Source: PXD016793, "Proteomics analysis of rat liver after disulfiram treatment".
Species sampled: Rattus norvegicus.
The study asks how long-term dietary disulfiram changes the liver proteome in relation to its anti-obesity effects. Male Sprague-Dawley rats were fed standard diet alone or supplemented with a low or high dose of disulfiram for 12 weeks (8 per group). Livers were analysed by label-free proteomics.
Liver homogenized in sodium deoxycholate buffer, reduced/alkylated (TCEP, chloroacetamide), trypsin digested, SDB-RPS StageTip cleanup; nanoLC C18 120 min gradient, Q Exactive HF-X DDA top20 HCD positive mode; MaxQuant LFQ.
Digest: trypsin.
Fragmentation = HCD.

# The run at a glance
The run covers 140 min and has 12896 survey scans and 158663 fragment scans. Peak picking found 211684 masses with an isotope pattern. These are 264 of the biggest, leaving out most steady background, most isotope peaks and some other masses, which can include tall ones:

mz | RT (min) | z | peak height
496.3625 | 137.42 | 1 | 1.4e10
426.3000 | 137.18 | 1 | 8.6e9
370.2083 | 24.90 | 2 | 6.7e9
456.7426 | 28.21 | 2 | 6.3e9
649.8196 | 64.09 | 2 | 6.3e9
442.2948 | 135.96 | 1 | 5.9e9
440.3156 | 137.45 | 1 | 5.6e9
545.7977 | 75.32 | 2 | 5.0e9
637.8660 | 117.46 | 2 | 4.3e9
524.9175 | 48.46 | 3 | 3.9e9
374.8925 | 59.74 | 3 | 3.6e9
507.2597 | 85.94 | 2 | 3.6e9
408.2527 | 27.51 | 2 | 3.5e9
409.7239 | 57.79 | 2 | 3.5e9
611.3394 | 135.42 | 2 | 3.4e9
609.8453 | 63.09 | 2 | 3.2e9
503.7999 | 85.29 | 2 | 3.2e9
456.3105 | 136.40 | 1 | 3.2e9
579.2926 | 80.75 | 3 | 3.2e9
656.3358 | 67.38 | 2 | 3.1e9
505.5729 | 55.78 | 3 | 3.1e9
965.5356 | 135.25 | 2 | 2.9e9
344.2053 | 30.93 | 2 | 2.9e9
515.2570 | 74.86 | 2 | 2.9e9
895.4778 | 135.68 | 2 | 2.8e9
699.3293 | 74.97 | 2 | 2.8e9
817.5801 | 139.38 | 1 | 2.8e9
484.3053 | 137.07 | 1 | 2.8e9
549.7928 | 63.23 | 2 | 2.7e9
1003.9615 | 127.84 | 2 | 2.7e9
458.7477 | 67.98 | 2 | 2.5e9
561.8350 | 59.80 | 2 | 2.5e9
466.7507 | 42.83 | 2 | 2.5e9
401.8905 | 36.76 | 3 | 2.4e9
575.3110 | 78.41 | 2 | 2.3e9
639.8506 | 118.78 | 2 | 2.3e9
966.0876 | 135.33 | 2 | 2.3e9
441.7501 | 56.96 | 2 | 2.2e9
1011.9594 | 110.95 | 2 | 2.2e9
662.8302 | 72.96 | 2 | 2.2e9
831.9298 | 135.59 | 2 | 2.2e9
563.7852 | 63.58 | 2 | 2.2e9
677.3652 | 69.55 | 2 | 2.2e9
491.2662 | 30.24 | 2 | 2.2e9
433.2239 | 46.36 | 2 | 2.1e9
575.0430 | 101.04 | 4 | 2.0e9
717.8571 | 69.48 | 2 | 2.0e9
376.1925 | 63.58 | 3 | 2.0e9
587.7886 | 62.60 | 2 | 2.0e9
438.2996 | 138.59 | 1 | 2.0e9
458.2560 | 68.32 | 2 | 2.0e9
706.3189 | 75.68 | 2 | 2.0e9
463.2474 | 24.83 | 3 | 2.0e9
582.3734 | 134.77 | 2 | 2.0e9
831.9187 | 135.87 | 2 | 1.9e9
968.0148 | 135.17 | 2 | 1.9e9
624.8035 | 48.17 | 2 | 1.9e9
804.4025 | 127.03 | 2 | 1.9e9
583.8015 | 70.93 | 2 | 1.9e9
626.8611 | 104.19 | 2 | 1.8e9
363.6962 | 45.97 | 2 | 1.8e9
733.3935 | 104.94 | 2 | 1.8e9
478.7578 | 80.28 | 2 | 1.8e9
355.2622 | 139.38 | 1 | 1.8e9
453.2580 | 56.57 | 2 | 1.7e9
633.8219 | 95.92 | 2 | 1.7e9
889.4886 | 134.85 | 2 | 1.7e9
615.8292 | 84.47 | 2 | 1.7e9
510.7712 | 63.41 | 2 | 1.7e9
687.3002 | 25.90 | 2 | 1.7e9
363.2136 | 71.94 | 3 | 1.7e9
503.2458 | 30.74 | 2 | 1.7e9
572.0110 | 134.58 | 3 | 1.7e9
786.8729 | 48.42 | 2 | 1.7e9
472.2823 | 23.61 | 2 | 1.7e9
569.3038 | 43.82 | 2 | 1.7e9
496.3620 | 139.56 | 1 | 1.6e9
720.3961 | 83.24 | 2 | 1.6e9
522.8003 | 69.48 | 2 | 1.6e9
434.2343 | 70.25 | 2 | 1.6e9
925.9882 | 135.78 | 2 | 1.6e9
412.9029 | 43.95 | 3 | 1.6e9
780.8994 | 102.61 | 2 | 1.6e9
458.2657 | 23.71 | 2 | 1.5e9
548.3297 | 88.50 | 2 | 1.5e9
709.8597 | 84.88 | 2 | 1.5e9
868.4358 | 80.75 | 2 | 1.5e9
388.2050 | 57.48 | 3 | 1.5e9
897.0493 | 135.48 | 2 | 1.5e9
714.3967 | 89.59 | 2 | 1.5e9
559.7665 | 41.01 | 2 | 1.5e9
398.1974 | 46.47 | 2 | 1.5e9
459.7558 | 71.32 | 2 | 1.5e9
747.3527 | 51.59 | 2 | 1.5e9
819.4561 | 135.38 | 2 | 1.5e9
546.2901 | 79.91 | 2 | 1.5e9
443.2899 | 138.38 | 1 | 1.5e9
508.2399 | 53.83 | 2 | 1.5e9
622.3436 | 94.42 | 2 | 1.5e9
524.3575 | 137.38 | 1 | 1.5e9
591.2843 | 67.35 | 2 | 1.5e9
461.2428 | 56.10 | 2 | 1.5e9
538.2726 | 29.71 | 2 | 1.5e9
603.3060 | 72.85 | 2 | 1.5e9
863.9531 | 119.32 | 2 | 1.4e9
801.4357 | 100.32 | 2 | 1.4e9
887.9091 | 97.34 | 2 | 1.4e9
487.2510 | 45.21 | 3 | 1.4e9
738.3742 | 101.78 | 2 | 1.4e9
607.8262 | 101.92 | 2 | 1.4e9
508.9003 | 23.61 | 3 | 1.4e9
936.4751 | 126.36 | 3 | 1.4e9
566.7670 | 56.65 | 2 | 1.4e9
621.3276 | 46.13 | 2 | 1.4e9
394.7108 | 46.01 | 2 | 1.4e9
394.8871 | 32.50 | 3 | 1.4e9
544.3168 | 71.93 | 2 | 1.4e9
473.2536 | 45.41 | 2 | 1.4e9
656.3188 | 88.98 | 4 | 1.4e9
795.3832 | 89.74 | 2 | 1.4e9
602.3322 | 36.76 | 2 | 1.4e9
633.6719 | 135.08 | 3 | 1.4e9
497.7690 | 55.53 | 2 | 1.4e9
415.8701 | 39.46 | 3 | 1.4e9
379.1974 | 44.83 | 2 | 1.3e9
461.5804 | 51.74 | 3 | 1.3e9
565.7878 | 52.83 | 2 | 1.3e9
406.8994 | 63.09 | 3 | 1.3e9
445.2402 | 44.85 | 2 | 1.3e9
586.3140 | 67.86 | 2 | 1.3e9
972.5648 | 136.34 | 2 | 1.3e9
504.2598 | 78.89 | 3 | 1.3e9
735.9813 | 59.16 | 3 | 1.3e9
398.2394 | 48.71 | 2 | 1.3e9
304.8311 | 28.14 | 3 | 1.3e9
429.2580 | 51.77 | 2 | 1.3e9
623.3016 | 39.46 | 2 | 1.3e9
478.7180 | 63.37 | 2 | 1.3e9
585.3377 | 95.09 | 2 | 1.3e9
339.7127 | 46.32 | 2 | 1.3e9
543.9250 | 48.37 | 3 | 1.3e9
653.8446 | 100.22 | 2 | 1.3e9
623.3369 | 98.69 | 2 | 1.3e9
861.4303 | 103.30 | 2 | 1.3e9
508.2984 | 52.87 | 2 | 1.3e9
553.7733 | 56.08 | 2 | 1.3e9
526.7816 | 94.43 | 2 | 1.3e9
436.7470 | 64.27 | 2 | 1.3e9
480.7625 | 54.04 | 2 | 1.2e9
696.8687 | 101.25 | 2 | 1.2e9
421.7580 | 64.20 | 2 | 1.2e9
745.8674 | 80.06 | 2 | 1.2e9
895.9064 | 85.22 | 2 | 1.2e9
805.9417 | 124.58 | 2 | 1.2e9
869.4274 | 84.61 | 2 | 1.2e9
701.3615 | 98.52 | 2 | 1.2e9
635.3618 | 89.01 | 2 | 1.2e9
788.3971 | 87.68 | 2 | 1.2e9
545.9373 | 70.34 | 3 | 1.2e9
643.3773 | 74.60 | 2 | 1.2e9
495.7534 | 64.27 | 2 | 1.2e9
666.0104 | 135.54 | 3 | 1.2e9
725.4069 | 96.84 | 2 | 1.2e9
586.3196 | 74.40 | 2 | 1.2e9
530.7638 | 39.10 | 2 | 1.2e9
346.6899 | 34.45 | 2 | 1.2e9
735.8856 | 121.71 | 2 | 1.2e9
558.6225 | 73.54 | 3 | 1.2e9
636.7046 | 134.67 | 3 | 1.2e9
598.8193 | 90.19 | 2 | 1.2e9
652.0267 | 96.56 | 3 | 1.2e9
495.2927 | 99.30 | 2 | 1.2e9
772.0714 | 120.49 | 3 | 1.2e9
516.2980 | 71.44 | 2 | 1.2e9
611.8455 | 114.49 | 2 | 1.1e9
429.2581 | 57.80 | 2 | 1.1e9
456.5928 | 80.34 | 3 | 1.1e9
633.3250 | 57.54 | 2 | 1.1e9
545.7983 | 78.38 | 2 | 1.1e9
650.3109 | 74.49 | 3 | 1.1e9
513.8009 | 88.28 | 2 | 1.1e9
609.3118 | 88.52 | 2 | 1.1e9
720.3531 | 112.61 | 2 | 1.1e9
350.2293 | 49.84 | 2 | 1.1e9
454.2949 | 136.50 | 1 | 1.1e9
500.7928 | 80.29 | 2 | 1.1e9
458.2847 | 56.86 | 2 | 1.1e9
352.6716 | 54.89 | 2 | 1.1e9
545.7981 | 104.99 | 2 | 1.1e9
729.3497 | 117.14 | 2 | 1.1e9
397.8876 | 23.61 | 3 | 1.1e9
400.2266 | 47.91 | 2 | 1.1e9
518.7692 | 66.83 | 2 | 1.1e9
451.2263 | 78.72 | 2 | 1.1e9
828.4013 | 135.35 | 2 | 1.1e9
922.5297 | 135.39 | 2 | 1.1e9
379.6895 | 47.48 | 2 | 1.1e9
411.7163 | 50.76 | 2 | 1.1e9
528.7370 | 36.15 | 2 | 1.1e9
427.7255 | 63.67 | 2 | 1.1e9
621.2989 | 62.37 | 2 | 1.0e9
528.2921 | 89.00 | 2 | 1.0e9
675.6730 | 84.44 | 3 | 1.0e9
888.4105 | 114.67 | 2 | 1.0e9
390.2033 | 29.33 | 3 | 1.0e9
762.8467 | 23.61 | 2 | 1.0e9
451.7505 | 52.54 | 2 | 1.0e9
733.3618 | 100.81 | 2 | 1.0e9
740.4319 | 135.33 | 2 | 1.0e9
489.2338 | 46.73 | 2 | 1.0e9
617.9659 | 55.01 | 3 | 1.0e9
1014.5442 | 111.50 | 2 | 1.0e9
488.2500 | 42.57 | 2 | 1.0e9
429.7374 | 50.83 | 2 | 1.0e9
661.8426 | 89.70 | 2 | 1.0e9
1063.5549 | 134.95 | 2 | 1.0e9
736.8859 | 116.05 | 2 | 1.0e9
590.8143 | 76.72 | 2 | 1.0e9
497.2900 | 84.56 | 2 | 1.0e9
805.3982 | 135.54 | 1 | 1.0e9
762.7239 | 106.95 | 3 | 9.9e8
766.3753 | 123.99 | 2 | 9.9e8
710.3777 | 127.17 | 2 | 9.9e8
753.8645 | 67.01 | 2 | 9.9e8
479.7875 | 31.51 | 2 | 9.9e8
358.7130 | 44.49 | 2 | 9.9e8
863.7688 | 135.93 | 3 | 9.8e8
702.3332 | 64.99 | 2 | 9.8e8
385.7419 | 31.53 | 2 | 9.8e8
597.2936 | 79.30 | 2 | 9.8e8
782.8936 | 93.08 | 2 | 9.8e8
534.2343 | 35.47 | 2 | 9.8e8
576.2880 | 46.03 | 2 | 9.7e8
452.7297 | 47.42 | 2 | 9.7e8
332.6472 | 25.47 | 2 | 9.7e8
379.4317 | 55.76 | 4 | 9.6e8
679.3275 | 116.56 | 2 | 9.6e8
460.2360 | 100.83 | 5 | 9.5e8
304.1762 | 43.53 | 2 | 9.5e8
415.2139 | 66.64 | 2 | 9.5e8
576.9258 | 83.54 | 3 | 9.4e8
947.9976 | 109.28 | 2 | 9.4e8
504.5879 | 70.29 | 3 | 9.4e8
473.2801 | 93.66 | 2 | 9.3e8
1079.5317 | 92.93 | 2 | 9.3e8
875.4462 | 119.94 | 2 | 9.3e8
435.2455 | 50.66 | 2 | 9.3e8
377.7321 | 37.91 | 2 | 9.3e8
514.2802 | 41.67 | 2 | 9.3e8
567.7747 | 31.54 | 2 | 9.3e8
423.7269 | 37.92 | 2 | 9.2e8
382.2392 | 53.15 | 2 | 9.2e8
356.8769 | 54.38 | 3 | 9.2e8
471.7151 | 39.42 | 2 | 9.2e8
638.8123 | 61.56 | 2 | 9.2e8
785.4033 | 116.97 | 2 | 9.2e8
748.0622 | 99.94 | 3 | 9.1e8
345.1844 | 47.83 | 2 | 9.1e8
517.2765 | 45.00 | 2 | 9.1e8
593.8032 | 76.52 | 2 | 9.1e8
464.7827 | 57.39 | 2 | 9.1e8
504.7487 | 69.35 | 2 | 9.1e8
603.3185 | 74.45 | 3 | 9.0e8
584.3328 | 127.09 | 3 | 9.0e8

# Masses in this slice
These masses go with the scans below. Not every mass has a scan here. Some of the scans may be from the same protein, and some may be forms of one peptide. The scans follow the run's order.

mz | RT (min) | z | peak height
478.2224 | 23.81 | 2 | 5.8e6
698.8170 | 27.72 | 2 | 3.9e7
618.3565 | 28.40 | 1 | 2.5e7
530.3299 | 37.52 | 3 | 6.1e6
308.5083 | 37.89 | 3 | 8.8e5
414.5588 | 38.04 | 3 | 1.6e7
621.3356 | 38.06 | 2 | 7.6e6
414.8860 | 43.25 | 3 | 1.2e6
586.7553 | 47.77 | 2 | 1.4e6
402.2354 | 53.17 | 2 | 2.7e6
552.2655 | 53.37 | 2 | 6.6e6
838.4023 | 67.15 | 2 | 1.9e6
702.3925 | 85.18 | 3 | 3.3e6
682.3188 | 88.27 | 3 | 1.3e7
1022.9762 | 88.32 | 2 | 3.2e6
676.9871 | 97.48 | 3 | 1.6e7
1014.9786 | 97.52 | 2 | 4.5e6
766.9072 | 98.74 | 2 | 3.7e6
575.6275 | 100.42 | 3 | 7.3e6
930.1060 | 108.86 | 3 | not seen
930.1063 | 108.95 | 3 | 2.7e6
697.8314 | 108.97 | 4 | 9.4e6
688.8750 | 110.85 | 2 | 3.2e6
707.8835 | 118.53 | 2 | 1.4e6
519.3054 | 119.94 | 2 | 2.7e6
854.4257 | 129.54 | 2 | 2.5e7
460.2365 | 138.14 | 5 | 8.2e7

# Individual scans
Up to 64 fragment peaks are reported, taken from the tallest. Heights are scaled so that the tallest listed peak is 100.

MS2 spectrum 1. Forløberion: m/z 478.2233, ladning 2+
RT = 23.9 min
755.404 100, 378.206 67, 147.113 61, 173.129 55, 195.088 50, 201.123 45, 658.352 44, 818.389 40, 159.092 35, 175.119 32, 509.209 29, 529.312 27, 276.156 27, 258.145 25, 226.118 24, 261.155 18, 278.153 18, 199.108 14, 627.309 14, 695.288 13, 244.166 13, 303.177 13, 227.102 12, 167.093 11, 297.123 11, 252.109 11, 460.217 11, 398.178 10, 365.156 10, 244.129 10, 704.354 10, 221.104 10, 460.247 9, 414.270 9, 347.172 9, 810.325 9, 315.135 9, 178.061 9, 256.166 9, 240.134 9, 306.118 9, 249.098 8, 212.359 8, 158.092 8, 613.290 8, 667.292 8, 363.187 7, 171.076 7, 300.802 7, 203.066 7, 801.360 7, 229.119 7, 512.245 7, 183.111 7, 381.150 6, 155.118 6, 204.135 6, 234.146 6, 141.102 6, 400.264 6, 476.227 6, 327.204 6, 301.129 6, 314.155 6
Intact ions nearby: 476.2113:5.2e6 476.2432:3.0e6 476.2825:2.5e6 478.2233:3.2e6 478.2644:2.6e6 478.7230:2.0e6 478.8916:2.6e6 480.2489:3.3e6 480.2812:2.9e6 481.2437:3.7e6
First choice: HGEGQWNK
Posterior probability: 0.99
Lower-ranked matches: none close
Fragment assignments: y1 147.113; b2 195.088; imm. W 159.092; b5 509.209; y2 261.155; b6 695.288; a2 167.093; y2-NH3 244.129; b3-H2O 306.118; a6 667.292; y7-NH3 801.360; b4 381.150

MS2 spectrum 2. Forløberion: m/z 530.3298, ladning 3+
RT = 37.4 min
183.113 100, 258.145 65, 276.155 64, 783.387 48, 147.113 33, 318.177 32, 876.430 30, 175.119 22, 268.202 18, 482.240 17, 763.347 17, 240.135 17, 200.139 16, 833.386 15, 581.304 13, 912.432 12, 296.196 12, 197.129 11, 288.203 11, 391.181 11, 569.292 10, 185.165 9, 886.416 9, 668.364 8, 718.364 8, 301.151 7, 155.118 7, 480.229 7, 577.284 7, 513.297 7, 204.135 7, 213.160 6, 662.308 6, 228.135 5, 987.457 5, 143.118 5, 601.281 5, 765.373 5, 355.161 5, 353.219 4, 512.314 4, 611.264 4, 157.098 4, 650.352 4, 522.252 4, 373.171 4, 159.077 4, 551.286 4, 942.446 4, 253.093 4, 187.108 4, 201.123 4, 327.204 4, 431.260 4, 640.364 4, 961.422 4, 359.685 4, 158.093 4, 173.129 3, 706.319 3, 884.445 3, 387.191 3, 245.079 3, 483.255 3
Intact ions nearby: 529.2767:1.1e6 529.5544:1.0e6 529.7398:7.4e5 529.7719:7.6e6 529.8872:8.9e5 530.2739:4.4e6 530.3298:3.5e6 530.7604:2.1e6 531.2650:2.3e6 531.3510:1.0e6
First choice: unidentified

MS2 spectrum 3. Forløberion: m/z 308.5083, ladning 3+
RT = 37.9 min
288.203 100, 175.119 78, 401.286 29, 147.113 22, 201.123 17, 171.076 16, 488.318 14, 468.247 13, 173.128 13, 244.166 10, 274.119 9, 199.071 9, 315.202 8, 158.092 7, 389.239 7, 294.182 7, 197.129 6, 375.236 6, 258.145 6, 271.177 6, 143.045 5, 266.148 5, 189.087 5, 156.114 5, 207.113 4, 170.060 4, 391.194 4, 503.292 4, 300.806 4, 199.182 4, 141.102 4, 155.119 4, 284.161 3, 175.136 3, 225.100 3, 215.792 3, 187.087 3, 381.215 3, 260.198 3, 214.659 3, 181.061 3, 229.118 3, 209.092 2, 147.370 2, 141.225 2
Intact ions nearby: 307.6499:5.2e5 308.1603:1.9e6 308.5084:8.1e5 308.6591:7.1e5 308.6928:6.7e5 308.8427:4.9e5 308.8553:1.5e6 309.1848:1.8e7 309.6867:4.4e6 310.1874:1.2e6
First choice: no confident match

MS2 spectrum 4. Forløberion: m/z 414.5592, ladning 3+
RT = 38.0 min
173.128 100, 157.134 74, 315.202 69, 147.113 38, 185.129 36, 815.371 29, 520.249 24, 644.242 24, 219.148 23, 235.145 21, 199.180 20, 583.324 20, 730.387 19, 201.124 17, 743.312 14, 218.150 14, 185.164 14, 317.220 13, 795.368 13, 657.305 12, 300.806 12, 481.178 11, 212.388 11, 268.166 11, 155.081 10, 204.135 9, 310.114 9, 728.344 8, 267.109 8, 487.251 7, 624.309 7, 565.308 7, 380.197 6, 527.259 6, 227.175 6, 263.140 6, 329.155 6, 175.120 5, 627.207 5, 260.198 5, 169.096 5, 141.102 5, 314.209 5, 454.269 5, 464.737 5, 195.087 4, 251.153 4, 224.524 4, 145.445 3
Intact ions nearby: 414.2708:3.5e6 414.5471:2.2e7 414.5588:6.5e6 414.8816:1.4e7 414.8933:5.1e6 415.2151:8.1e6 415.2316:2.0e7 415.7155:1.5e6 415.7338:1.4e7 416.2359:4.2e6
First choice: TVLISAHGNSSR
Posterior probability: 0.99
Lower-ranked matches: none close
Fragment assignments: a2 173.128; y8 815.371; y5 520.249; b2 201.124; y6 657.305; y7 728.344; y6++ 329.155; y1 175.120; b3 314.209; y9++ 464.737

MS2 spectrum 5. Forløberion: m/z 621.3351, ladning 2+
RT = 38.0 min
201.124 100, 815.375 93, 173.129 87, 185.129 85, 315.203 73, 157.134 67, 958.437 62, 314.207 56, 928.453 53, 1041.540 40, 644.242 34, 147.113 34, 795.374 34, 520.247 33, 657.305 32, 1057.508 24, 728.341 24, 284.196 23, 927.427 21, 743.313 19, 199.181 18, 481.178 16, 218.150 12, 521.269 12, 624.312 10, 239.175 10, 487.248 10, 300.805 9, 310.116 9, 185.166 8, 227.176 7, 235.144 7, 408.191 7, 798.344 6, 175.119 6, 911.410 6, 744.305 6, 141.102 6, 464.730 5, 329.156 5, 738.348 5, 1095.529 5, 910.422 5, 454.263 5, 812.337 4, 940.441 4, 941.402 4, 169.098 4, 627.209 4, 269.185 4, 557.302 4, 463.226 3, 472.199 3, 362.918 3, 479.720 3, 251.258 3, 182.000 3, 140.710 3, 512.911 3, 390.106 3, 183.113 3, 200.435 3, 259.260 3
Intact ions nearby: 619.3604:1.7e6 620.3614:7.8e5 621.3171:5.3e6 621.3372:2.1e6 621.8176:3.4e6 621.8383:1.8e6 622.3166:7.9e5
The same neutral mass as scan 4, at another charge and at about the same time. Shared peaks include scan 4's b3, y1, y5, y6, y6++, y7, y8 and y9++.
First choice: TVLISAHGNSSR
Posterior probability: 0.99
Lower-ranked matches: none close
Fragment assignments: b2 201.124; y8 815.375; a2 173.129; b3 314.207; y9 928.453; y10 1041.540; y5 520.247; y6 657.305; y7 728.341; int LI-CO 199.181; y10++ 521.269; int LI 227.176; y8++ 408.191; y8-NH3 798.344; y1 175.119; y9++ 464.730; y6++ 329.156; y4 463.226; b2-H2O 183.113

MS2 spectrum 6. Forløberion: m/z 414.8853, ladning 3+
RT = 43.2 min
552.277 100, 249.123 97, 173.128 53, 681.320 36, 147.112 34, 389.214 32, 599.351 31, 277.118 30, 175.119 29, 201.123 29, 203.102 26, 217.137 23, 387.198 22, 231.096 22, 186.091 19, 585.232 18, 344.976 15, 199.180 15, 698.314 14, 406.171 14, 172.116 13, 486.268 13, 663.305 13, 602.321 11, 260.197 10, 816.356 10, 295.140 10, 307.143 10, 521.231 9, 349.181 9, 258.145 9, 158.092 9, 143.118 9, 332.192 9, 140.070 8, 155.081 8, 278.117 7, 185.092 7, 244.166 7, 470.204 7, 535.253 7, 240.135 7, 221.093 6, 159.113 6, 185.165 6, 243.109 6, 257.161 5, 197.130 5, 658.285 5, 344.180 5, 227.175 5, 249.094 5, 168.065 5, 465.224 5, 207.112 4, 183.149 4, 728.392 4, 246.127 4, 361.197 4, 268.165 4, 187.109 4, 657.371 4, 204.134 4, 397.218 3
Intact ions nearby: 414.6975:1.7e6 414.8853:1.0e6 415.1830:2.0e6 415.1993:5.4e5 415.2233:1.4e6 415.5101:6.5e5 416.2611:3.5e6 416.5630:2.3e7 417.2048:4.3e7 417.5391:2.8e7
Relative to scan 4, this peptide measures about 0.98 Da heavier. Recurring here: scan 4's b2 and y1. Shifted by that mass, divided by the ion's charge: that scan's y5 to 521.231, y6 to 658.285, y8 to 816.356, y9++ to 465.224.
First choice: TVLISAHGN(deam)SSR
Posterior probability: 0.80
Lower-ranked matches: none close
Fragment assignments: a2 173.128; y1 175.119; b2 201.123; y8 816.356; y5 521.231; y3 349.181; y1-NH3 158.092; y6 658.285; y9++ 465.224

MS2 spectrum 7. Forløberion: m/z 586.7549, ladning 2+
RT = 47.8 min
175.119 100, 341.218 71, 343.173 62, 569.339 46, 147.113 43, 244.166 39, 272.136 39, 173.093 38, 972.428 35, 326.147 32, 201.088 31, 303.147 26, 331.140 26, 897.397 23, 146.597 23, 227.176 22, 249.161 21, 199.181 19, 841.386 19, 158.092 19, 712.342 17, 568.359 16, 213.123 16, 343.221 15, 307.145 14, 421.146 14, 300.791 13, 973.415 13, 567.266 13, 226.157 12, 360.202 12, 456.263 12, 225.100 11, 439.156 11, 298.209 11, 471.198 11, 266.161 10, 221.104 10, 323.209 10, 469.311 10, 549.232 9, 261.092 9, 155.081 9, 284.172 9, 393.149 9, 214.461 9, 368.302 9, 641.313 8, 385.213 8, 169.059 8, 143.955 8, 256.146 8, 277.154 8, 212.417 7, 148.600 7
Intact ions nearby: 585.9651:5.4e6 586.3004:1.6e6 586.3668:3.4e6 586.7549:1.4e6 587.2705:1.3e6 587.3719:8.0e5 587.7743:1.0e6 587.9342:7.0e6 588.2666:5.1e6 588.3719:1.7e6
First choice: none found

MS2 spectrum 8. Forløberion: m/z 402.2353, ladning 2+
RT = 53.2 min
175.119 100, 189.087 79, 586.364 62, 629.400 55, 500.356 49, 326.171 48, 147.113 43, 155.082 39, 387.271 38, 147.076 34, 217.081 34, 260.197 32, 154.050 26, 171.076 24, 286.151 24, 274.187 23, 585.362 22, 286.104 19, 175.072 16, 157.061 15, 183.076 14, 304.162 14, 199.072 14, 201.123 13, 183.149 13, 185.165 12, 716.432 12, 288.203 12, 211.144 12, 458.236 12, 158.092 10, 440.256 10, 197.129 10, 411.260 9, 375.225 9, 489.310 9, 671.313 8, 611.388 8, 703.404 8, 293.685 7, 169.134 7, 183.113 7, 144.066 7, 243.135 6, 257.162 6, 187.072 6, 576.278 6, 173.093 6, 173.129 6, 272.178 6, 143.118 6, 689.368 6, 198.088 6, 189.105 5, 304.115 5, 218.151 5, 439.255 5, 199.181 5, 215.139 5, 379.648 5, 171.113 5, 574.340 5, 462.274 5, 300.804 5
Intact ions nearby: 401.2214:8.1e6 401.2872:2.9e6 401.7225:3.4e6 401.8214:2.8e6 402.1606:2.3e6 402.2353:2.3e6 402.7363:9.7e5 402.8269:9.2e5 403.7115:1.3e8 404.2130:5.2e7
First choice: SSELLVR
Posterior probability: 0.99
Lower-ranked matches: none close
Fragment assignments: y1 175.119; y5 629.400; y4 500.356; y3 387.271; a2 147.076; y2 274.187; b3-H2O 286.104; b2 175.072; b2-H2O 157.061; y6 716.432; y1-NH3 158.092; y5-H2O 611.388; y2-NH3 257.162; b3 304.115

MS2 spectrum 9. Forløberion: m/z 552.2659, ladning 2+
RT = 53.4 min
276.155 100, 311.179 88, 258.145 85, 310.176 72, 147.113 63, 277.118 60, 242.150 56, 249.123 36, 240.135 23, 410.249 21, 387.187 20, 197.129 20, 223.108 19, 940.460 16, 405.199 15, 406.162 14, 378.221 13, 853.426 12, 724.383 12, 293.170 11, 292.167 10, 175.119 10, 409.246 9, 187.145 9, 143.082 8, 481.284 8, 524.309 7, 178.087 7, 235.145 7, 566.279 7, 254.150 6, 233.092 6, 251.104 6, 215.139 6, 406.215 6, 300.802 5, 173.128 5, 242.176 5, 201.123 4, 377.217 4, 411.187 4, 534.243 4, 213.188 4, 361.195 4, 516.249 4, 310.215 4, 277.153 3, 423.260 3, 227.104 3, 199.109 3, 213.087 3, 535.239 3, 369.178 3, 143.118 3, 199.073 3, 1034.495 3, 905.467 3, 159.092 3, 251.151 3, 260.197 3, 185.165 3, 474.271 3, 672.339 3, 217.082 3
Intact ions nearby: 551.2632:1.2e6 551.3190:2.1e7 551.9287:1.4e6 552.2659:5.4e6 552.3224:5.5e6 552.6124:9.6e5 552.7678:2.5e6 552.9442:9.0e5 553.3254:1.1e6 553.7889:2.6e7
First choice: YSEAETLYK
Posterior probability: 0.99
Lower-ranked matches: none close
Fragment assignments: y2 310.176; y1 147.113; a2 223.108; y8 940.460; y7 853.426; y6 724.383; y2-H2O 292.167; y4 524.309; b2-H2O 233.092; b2 251.104; y3 423.260

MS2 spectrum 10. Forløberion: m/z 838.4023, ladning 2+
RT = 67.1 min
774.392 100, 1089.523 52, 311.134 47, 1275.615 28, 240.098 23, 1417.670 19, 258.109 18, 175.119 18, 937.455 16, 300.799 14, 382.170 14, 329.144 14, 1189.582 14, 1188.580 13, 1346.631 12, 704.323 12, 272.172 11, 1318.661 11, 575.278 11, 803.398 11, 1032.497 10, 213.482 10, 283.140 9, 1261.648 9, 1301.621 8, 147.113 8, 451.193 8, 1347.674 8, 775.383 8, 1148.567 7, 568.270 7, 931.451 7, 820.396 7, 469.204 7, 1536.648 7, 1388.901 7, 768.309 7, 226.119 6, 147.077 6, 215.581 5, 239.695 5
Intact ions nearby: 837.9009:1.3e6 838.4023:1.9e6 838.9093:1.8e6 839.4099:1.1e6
First choice: unassigned

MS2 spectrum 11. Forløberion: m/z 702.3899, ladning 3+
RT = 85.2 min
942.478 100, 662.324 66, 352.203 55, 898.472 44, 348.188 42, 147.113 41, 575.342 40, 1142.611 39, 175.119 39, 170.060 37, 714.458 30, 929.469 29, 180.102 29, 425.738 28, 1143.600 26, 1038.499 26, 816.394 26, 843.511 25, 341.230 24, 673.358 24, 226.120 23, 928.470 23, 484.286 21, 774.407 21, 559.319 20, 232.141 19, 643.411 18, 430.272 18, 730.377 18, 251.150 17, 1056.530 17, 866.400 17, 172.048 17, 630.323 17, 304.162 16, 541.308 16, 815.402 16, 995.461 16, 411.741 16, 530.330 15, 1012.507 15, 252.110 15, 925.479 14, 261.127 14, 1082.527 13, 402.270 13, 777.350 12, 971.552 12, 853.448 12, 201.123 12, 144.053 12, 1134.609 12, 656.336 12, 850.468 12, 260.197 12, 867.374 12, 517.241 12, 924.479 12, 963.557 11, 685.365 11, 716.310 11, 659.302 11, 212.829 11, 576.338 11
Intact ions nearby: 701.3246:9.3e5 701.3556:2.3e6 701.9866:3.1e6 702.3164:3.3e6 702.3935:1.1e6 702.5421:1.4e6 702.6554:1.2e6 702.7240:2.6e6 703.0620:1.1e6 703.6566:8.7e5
First choice: AIRPHQFLGNQEAIQAAIK
Posterior probability: 0.99
Lower-ranked matches: none close
Fragment assignments: b6++ 352.203; y1 147.113; b5 575.342; y11 1142.611; y7 714.458; b7++ 425.738; b3 341.230; y6 643.411; y5 530.330; y4 402.270; y9 971.552; b10 1134.609; b7 850.468; y2 260.197; b8 963.557

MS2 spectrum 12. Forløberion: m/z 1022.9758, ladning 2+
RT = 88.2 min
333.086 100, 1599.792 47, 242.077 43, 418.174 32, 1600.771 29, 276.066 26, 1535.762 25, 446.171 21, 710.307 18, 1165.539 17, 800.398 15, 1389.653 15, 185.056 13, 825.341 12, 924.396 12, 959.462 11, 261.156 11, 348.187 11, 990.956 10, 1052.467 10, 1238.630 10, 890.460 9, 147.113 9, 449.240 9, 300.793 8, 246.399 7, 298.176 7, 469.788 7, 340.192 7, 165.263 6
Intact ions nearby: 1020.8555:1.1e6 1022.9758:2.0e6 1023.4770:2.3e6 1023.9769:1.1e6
First choice: DC(cam)GIPLSHLQVDGGM(ox)TSNK
Posterior probability: 0.99
Lower-ranked matches: none close
Fragment assignments: b3 333.086; y15 1599.792; a4 418.174; b2 276.066; b4 446.171; y7 710.307; y11 1165.539; y15++ 800.398; y13 1389.653; y8 825.341; y9 924.396; y2 261.156; y3 348.187; y10 1052.467; y1 147.113; y4 449.240; int PLS 298.176

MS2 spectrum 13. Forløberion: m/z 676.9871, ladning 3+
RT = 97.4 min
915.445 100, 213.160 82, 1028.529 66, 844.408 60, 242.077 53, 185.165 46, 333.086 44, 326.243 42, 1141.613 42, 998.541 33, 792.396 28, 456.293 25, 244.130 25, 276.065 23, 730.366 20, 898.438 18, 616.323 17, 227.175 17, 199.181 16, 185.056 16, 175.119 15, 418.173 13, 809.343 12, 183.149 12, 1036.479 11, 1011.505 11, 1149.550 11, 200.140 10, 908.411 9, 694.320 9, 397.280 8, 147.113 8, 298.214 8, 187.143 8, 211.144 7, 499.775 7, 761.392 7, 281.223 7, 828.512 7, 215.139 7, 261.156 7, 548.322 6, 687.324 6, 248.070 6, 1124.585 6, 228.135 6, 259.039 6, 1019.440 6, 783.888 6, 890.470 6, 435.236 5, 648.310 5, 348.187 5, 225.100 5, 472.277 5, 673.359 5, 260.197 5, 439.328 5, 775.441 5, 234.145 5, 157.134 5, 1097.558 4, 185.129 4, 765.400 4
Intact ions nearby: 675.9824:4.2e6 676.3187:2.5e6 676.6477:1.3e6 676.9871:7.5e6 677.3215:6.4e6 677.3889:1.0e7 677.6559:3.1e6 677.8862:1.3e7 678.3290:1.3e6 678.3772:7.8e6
Against scan 12, this peptide measures about 16.00 Da lighter. Recurring here: scan 12's b2, b3, y1, y2 and y3. Moved by the same mass: that scan's y7 to 694.320, y8 to 809.343, y9 to 908.411, y10 to 1036.479, y11 to 1149.550.
First choice: DC(cam)GIPLSHLQVDGGMTSNK
Posterior probability: 0.99
Lower-ranked matches: none close
Fragment assignments: b3 333.086; y15++ 792.396; y2-NH3 244.130; b2 276.065; y8 809.343; y10 1036.479; y11 1149.550; y9 908.411; y7 694.320; y1 147.113; y2 261.156; y13++ 687.324; a2 248.070; y10-NH3 1019.440; y15-NH3++ 783.888; y3 348.187
Probable second peptide in the scan: LVILANNC(cam)PALR (2+), giving y1 175.119; b2 213.160; b3 326.243; b4 439.328; y4 456.293; y5 616.323; y6 730.366; y7 844.408; y8 915.445; y9 1028.529; y10 1141.613

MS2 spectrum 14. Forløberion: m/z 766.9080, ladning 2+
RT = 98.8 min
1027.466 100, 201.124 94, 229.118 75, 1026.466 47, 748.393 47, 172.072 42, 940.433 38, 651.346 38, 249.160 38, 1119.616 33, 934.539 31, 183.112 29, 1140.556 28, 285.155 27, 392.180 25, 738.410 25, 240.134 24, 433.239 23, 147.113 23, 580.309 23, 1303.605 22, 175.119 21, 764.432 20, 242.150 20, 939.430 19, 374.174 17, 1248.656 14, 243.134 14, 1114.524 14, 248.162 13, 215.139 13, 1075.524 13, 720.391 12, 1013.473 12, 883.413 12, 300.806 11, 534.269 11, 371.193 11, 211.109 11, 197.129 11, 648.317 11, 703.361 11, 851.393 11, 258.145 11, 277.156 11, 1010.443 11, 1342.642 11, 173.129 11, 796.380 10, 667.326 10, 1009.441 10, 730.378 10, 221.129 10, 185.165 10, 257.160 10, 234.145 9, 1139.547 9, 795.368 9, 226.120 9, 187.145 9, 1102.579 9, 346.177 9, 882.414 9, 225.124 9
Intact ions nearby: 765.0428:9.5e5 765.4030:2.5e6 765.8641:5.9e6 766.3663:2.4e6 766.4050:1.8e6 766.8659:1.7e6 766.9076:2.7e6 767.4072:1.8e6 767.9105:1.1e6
First choice: GNLEGQGLIAFGQTK
Posterior probability: 0.99
Lower-ranked matches: none close
Fragment assignments: b2 172.072; y6 651.346; y11 1119.616; y9 934.539; b12-NH3 1140.556; b3 285.155; y4 433.239; y1 147.113; y5 580.309; y7 764.432; y12 1248.656; y2 248.162; a3 257.160; y11-NH3 1102.579
Probable second peptide in the scan: EVYLSGSFNNWSK (2+), giving b2 229.118; y2 234.145; b3 392.180; y4 534.269; y7 882.414; b8 883.413; y8 939.430; y9 1026.466; y10 1139.547

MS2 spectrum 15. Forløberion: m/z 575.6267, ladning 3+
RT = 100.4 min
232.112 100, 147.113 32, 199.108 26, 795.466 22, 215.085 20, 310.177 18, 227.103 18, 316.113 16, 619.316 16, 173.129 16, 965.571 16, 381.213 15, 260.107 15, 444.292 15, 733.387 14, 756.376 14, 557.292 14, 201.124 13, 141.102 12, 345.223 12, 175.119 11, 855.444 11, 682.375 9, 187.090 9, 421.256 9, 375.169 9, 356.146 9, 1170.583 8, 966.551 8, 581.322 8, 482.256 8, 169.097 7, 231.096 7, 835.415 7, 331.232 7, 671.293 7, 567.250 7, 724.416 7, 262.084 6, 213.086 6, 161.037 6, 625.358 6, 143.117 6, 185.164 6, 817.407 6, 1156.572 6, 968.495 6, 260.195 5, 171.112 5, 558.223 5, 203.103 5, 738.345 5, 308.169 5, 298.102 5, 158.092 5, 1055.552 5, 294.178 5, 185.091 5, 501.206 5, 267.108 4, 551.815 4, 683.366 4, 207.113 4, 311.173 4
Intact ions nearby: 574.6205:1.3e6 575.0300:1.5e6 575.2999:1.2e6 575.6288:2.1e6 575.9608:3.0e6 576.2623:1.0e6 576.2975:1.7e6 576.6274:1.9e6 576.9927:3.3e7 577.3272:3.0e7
First choice: C(cam)VFSEHGLLTTVAYK
Posterior probability: 0.99
Lower-ranked matches: none close
Fragment assignments: a2 232.112; y1 147.113; y7 795.466; y2 310.177; y9 965.571; y3 381.213; b2 260.107; y13++ 733.387; y6 682.375; int HGLL 421.256; y5 581.322; int HGL 308.169; int FSEH 501.206; y10++ 551.815

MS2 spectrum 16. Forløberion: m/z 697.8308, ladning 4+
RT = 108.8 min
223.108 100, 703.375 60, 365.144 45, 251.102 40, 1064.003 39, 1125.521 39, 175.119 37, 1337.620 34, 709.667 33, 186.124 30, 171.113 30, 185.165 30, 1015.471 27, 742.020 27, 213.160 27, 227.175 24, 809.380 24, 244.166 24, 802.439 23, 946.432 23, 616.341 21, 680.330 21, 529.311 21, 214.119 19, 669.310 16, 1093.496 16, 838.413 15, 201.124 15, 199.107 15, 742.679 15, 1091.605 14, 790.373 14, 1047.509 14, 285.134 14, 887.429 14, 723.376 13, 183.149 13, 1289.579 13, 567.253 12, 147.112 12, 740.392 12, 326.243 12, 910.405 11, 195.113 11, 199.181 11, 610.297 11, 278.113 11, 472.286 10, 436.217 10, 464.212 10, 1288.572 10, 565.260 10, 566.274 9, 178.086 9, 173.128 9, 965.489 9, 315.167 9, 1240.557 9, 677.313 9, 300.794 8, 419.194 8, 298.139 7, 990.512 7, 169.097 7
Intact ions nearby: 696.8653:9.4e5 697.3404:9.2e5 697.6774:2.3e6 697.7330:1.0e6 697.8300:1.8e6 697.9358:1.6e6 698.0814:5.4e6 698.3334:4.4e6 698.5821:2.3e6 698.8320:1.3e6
First choice: SYNVTPPPIEESHPFFHEIYNDR
Posterior probability: 0.99
Lower-ranked matches: none close
Fragment assignments: a2 223.108; b3 365.144; b2 251.102; y17++ 1064.003; y1 175.119; y10 1337.620; y17+++ 709.667; int NV-CO 186.124; int TP-CO 171.113; y16++ 1015.471; y18+++ 742.020; y6 809.380; y7 946.432; y5 680.330; int NV 214.119; y10++ 669.310; y8 1093.496; b8-H2O 838.413; int VT 201.124; int TP 199.107; int FH 285.134; y4 567.253; y14++ 910.405; int PP 195.113; int YN 278.113; a4 436.217; b4 464.212; b5 565.260; int VT-CO 173.128; int NVT 315.167; y9 1240.557; y16+++ 677.313

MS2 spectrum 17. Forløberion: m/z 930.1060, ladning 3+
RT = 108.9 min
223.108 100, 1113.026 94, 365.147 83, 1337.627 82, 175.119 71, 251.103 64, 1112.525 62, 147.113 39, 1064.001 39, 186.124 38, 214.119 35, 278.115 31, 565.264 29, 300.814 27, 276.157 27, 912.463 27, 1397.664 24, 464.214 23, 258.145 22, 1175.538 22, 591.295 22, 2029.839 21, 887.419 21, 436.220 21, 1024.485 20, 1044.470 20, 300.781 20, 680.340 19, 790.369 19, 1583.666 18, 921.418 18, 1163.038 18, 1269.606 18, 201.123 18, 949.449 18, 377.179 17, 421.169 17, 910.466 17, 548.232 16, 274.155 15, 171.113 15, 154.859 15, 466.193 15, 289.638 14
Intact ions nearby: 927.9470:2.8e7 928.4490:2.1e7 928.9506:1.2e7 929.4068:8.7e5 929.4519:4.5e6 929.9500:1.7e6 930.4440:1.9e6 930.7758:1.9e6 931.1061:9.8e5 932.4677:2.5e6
The same neutral mass as scan 16, in a different charge state and at about the same time. Recurring here: that scan's b2, b3, b4, b5, y1, y5, y10 and y17++.
First choice: SYNVTPPPIEESHPFFHEIYNDR
Posterior probability: 0.90
Lower-ranked matches: none close
Fragment assignments: a2 223.108; y18++ iso1 1113.026; b3 365.147; y10 1337.627; y1 175.119; b2 251.103; y18++ 1112.525; y17++ 1064.001; int NV-CO 186.124; int NV 214.119; int YN 278.115; b5 565.264; b4 464.214; a4 436.220; y5 680.340; y21++ 1269.606; int VT 201.123; int YNV 377.179; b5-NH3 548.232

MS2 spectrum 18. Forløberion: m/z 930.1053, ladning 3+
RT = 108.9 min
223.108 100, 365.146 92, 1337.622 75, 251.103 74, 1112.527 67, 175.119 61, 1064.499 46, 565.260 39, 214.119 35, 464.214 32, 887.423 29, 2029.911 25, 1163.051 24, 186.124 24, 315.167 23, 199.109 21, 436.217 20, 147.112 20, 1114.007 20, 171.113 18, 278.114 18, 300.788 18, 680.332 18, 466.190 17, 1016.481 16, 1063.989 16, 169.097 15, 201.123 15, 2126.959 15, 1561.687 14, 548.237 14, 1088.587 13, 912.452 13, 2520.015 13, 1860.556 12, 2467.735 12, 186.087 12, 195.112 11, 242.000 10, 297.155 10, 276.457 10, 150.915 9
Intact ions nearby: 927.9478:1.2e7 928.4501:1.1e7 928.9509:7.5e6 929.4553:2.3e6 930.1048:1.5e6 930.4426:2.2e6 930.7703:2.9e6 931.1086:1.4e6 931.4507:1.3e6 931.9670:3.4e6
Same neutral mass as scan 16, at another charge and at about the same time. Shared peaks include scan 16's b2, b3, b4, b5, y1, y5, y10 and y17++.
First choice: SYNVTPPPIEESHPFFHEIYNDR
Posterior probability: 0.90
Lower-ranked matches: none close
Fragment assignments: a2 223.108; b3 365.146; y10 1337.622; b2 251.103; y18++ 1112.527; y1 175.119; b5 565.260; int NV 214.119; b4 464.214; y16 2029.911; y19++ 1163.051; int NV-CO 186.124; int NVT 315.167; int TP 199.109; a4 436.217; int TP-CO 171.113; int YN 278.114; y5 680.332; y17++ 1063.989; int VT 201.123; y17 2126.959; y12 1561.687; b5-NH3 548.237; int PP 195.112; int NVT-H2O 297.155

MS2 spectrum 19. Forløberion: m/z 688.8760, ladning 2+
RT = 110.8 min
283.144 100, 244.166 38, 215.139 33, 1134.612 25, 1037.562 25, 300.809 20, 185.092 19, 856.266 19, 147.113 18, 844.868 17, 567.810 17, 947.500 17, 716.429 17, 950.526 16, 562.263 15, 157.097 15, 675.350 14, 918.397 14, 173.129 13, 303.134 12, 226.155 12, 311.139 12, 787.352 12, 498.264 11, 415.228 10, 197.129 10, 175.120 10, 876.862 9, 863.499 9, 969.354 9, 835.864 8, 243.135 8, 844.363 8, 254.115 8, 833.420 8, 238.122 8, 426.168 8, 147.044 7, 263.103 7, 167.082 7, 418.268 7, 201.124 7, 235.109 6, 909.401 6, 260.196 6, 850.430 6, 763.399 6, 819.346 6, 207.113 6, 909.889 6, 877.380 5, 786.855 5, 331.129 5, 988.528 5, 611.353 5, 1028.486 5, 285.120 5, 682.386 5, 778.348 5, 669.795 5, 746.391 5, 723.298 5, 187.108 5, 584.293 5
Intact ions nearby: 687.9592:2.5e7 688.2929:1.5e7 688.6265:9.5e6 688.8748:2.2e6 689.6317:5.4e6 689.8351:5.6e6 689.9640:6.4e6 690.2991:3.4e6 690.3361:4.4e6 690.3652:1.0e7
First choice: ELPSSFGQLSALK
Posterior probability: 0.99
Lower-ranked matches: none close
Fragment assignments: a2 215.139; y11 1134.612; y10 1037.562; y1 147.113; y11++ 567.810; y7 716.429; y9 950.526; y8 863.499; b2 243.135; y4 418.268; y2 260.196

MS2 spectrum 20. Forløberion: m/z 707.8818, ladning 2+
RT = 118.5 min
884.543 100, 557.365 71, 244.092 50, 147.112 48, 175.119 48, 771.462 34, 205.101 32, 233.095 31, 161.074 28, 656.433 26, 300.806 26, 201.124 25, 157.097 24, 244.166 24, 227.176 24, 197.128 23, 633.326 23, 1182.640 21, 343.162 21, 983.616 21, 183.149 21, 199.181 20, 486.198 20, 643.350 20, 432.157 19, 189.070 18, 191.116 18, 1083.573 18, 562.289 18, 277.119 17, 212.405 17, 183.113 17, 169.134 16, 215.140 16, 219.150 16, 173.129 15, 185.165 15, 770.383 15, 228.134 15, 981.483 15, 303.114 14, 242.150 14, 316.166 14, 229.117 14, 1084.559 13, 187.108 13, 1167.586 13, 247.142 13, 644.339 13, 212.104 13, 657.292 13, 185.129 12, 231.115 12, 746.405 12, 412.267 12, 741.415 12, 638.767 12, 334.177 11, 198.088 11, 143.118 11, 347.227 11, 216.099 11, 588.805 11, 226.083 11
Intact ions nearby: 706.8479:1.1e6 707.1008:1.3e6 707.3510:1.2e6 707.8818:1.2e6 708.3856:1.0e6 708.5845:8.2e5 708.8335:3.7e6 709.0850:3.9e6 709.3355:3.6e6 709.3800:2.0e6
First choice: GMNEVLDVPLTVK
Posterior probability: 0.99
Lower-ranked matches: none close
Fragment assignments: y8 884.543; y5 557.365; y1 147.112; y7 771.462; a2 161.074; y6 656.433; int NEV 343.162; y9 983.616; b4 432.157; b2 189.070; b3 303.114; y3 347.227

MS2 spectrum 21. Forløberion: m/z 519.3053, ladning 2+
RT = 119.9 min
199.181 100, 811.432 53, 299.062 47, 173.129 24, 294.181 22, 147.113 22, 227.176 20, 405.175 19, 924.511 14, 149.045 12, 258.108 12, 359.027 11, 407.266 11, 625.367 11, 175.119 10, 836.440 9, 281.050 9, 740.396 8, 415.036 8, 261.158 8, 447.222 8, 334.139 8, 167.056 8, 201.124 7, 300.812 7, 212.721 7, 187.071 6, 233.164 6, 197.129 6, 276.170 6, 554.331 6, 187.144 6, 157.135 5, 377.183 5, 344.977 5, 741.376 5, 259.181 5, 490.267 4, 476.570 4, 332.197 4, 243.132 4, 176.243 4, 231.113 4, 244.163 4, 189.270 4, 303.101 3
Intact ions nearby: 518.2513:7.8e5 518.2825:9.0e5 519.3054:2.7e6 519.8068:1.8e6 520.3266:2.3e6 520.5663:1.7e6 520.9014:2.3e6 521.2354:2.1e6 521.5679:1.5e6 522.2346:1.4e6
First choice: IIADAFLFK
Posterior probability: 0.99
Lower-ranked matches: none close
Fragment assignments: a2 199.181; y7 811.432; y2 294.181; y1 147.113; b2 227.176; int ADAF 405.175; y8 924.511; int ADA 258.108; y3 407.266; y5 625.367; y6 740.396; int FL 261.158; int DAFL 447.222; int DAF 334.139; int AD 187.071; int FL-CO 233.164; y2-H2O 276.170; y4 554.331; int AFL 332.197

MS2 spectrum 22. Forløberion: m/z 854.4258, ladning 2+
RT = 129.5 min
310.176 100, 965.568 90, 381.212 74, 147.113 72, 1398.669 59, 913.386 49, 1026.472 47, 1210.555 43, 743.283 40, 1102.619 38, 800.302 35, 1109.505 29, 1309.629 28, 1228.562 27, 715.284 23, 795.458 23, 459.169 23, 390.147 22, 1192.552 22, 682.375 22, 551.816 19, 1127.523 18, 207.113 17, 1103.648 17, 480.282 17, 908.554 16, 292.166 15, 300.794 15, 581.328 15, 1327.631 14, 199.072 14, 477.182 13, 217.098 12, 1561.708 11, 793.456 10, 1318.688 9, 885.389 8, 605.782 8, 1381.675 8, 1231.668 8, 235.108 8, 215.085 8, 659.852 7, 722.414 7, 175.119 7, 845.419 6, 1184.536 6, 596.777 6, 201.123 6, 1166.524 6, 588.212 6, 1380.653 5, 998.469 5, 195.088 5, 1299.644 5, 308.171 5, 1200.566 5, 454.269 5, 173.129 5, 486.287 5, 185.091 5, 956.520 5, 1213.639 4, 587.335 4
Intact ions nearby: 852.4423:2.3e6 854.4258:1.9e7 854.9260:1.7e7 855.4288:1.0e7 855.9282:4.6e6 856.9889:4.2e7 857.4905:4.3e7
Compared with scan 15, this peptide measures about 17.02 Da lighter. Recurring here: that scan's y1, y2, y3, y5, y6, y7, y9 and y10++.
First choice: C(pyrocam)VFSEHGLLTTVAYK
Posterior probability: 0.70
Lower-ranked matches: none close
Fragment assignments: y2 310.176; y9 965.568; y3 381.212; y1 147.113; b13 1398.669; b8 913.386; b9 1026.472; b11-H2O 1210.555; b6 743.283; y10 1102.619; b7 800.302; b10-H2O 1109.505; b12-H2O 1309.629; b11 1228.562; a6 715.284; y7 795.458; b4-H2O 459.169; b3 390.147; y6 682.375; y10++ 551.816; b10 1127.523; int FS-CO 207.113; y4 480.282; y8 908.554; y2-H2O 292.166; y5 581.328; b12 1327.631; b4 477.182; int FS-H2O 217.098; y12 1318.688; a8 885.389; b11-H2O++ 605.782; y11 1231.668; int FS 235.108; a2 215.085; y12++ 659.852; parent-H2O++ 845.419; int TV 201.123; b5-H2O 588.212; b13-H2O 1380.653; a9 998.469; int HG 195.088; a12 1299.644; int HGL 308.171; a11 1200.566; int TV-CO 173.129

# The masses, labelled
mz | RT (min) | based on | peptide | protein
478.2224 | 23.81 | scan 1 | HGEGQWNK | Bpgm
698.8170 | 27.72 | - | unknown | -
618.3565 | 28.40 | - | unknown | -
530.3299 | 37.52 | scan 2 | unknown | -
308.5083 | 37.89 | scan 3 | unknown | -
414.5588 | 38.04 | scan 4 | TVLISAHGNSSR | Bpgm
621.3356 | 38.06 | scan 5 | TVLISAHGNSSR | Bpgm
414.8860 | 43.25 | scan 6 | TVLISAHGN(deam)SSR (uncertain) | Bpgm, if the peptide is right
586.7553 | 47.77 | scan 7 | unknown | -
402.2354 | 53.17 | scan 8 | SSELLVR | Klc4
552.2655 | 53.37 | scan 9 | YSEAETLYK | Klc4
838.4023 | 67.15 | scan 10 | unknown | -
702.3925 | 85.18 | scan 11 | AIRPHQFLGNQEAIQAAIK | Bpgm
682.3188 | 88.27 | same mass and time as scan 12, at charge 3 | DC(cam)GIPLSHLQVDGGM(ox)TSNK | Gk
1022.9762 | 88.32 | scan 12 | DC(cam)GIPLSHLQVDGGM(ox)TSNK | Gk
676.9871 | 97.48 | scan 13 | DC(cam)GIPLSHLQVDGGMTSNK | Gk
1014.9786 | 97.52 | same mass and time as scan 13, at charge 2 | DC(cam)GIPLSHLQVDGGMTSNK | Gk
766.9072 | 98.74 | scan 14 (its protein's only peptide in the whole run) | GNLEGQGLIAFGQTK | Slc25a44 (rests on one peptide)
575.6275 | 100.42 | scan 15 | C(cam)VFSEHGLLTTVAYK | Gk
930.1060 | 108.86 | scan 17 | SYNVTPPPIEESHPFFHEIYNDR | Bpgm
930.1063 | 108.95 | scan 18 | SYNVTPPPIEESHPFFHEIYNDR | Bpgm
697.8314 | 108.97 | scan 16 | SYNVTPPPIEESHPFFHEIYNDR | Bpgm
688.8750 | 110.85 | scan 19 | ELPSSFGQLSALK | Lrrc57
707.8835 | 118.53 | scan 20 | GMNEVLDVPLTVK | Dus3l
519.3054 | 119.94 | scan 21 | IIADAFLFK | Idi1
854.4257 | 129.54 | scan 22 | C(pyrocam)VFSEHGLLTTVAYK (uncertain) | Gk, if the peptide is right
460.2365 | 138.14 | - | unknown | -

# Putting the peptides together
- Scans 1, 4, 5, 11, 16, 17 and 18: 4 peptides of Phosphoglycerate mutase (Bpgm, F7F6N0). These scans cover residues 11-18, 118-140, 182-193 and 228-246 of its 258 residues. Scan 6 may belong here too.
- Scans 8 and 9: 2 peptides of Kinesin light chain 4 (Klc4, Q5PQM2). These scans cover residues 395-403 and 565-571 of its 619 residues.
- Scans 12, 13 and 15: 2 peptides of Glycerol kinase (Gk, Q63060). These scans cover residues 299-313 and 420-438 of its 559 residues. Scan 22 may belong here too.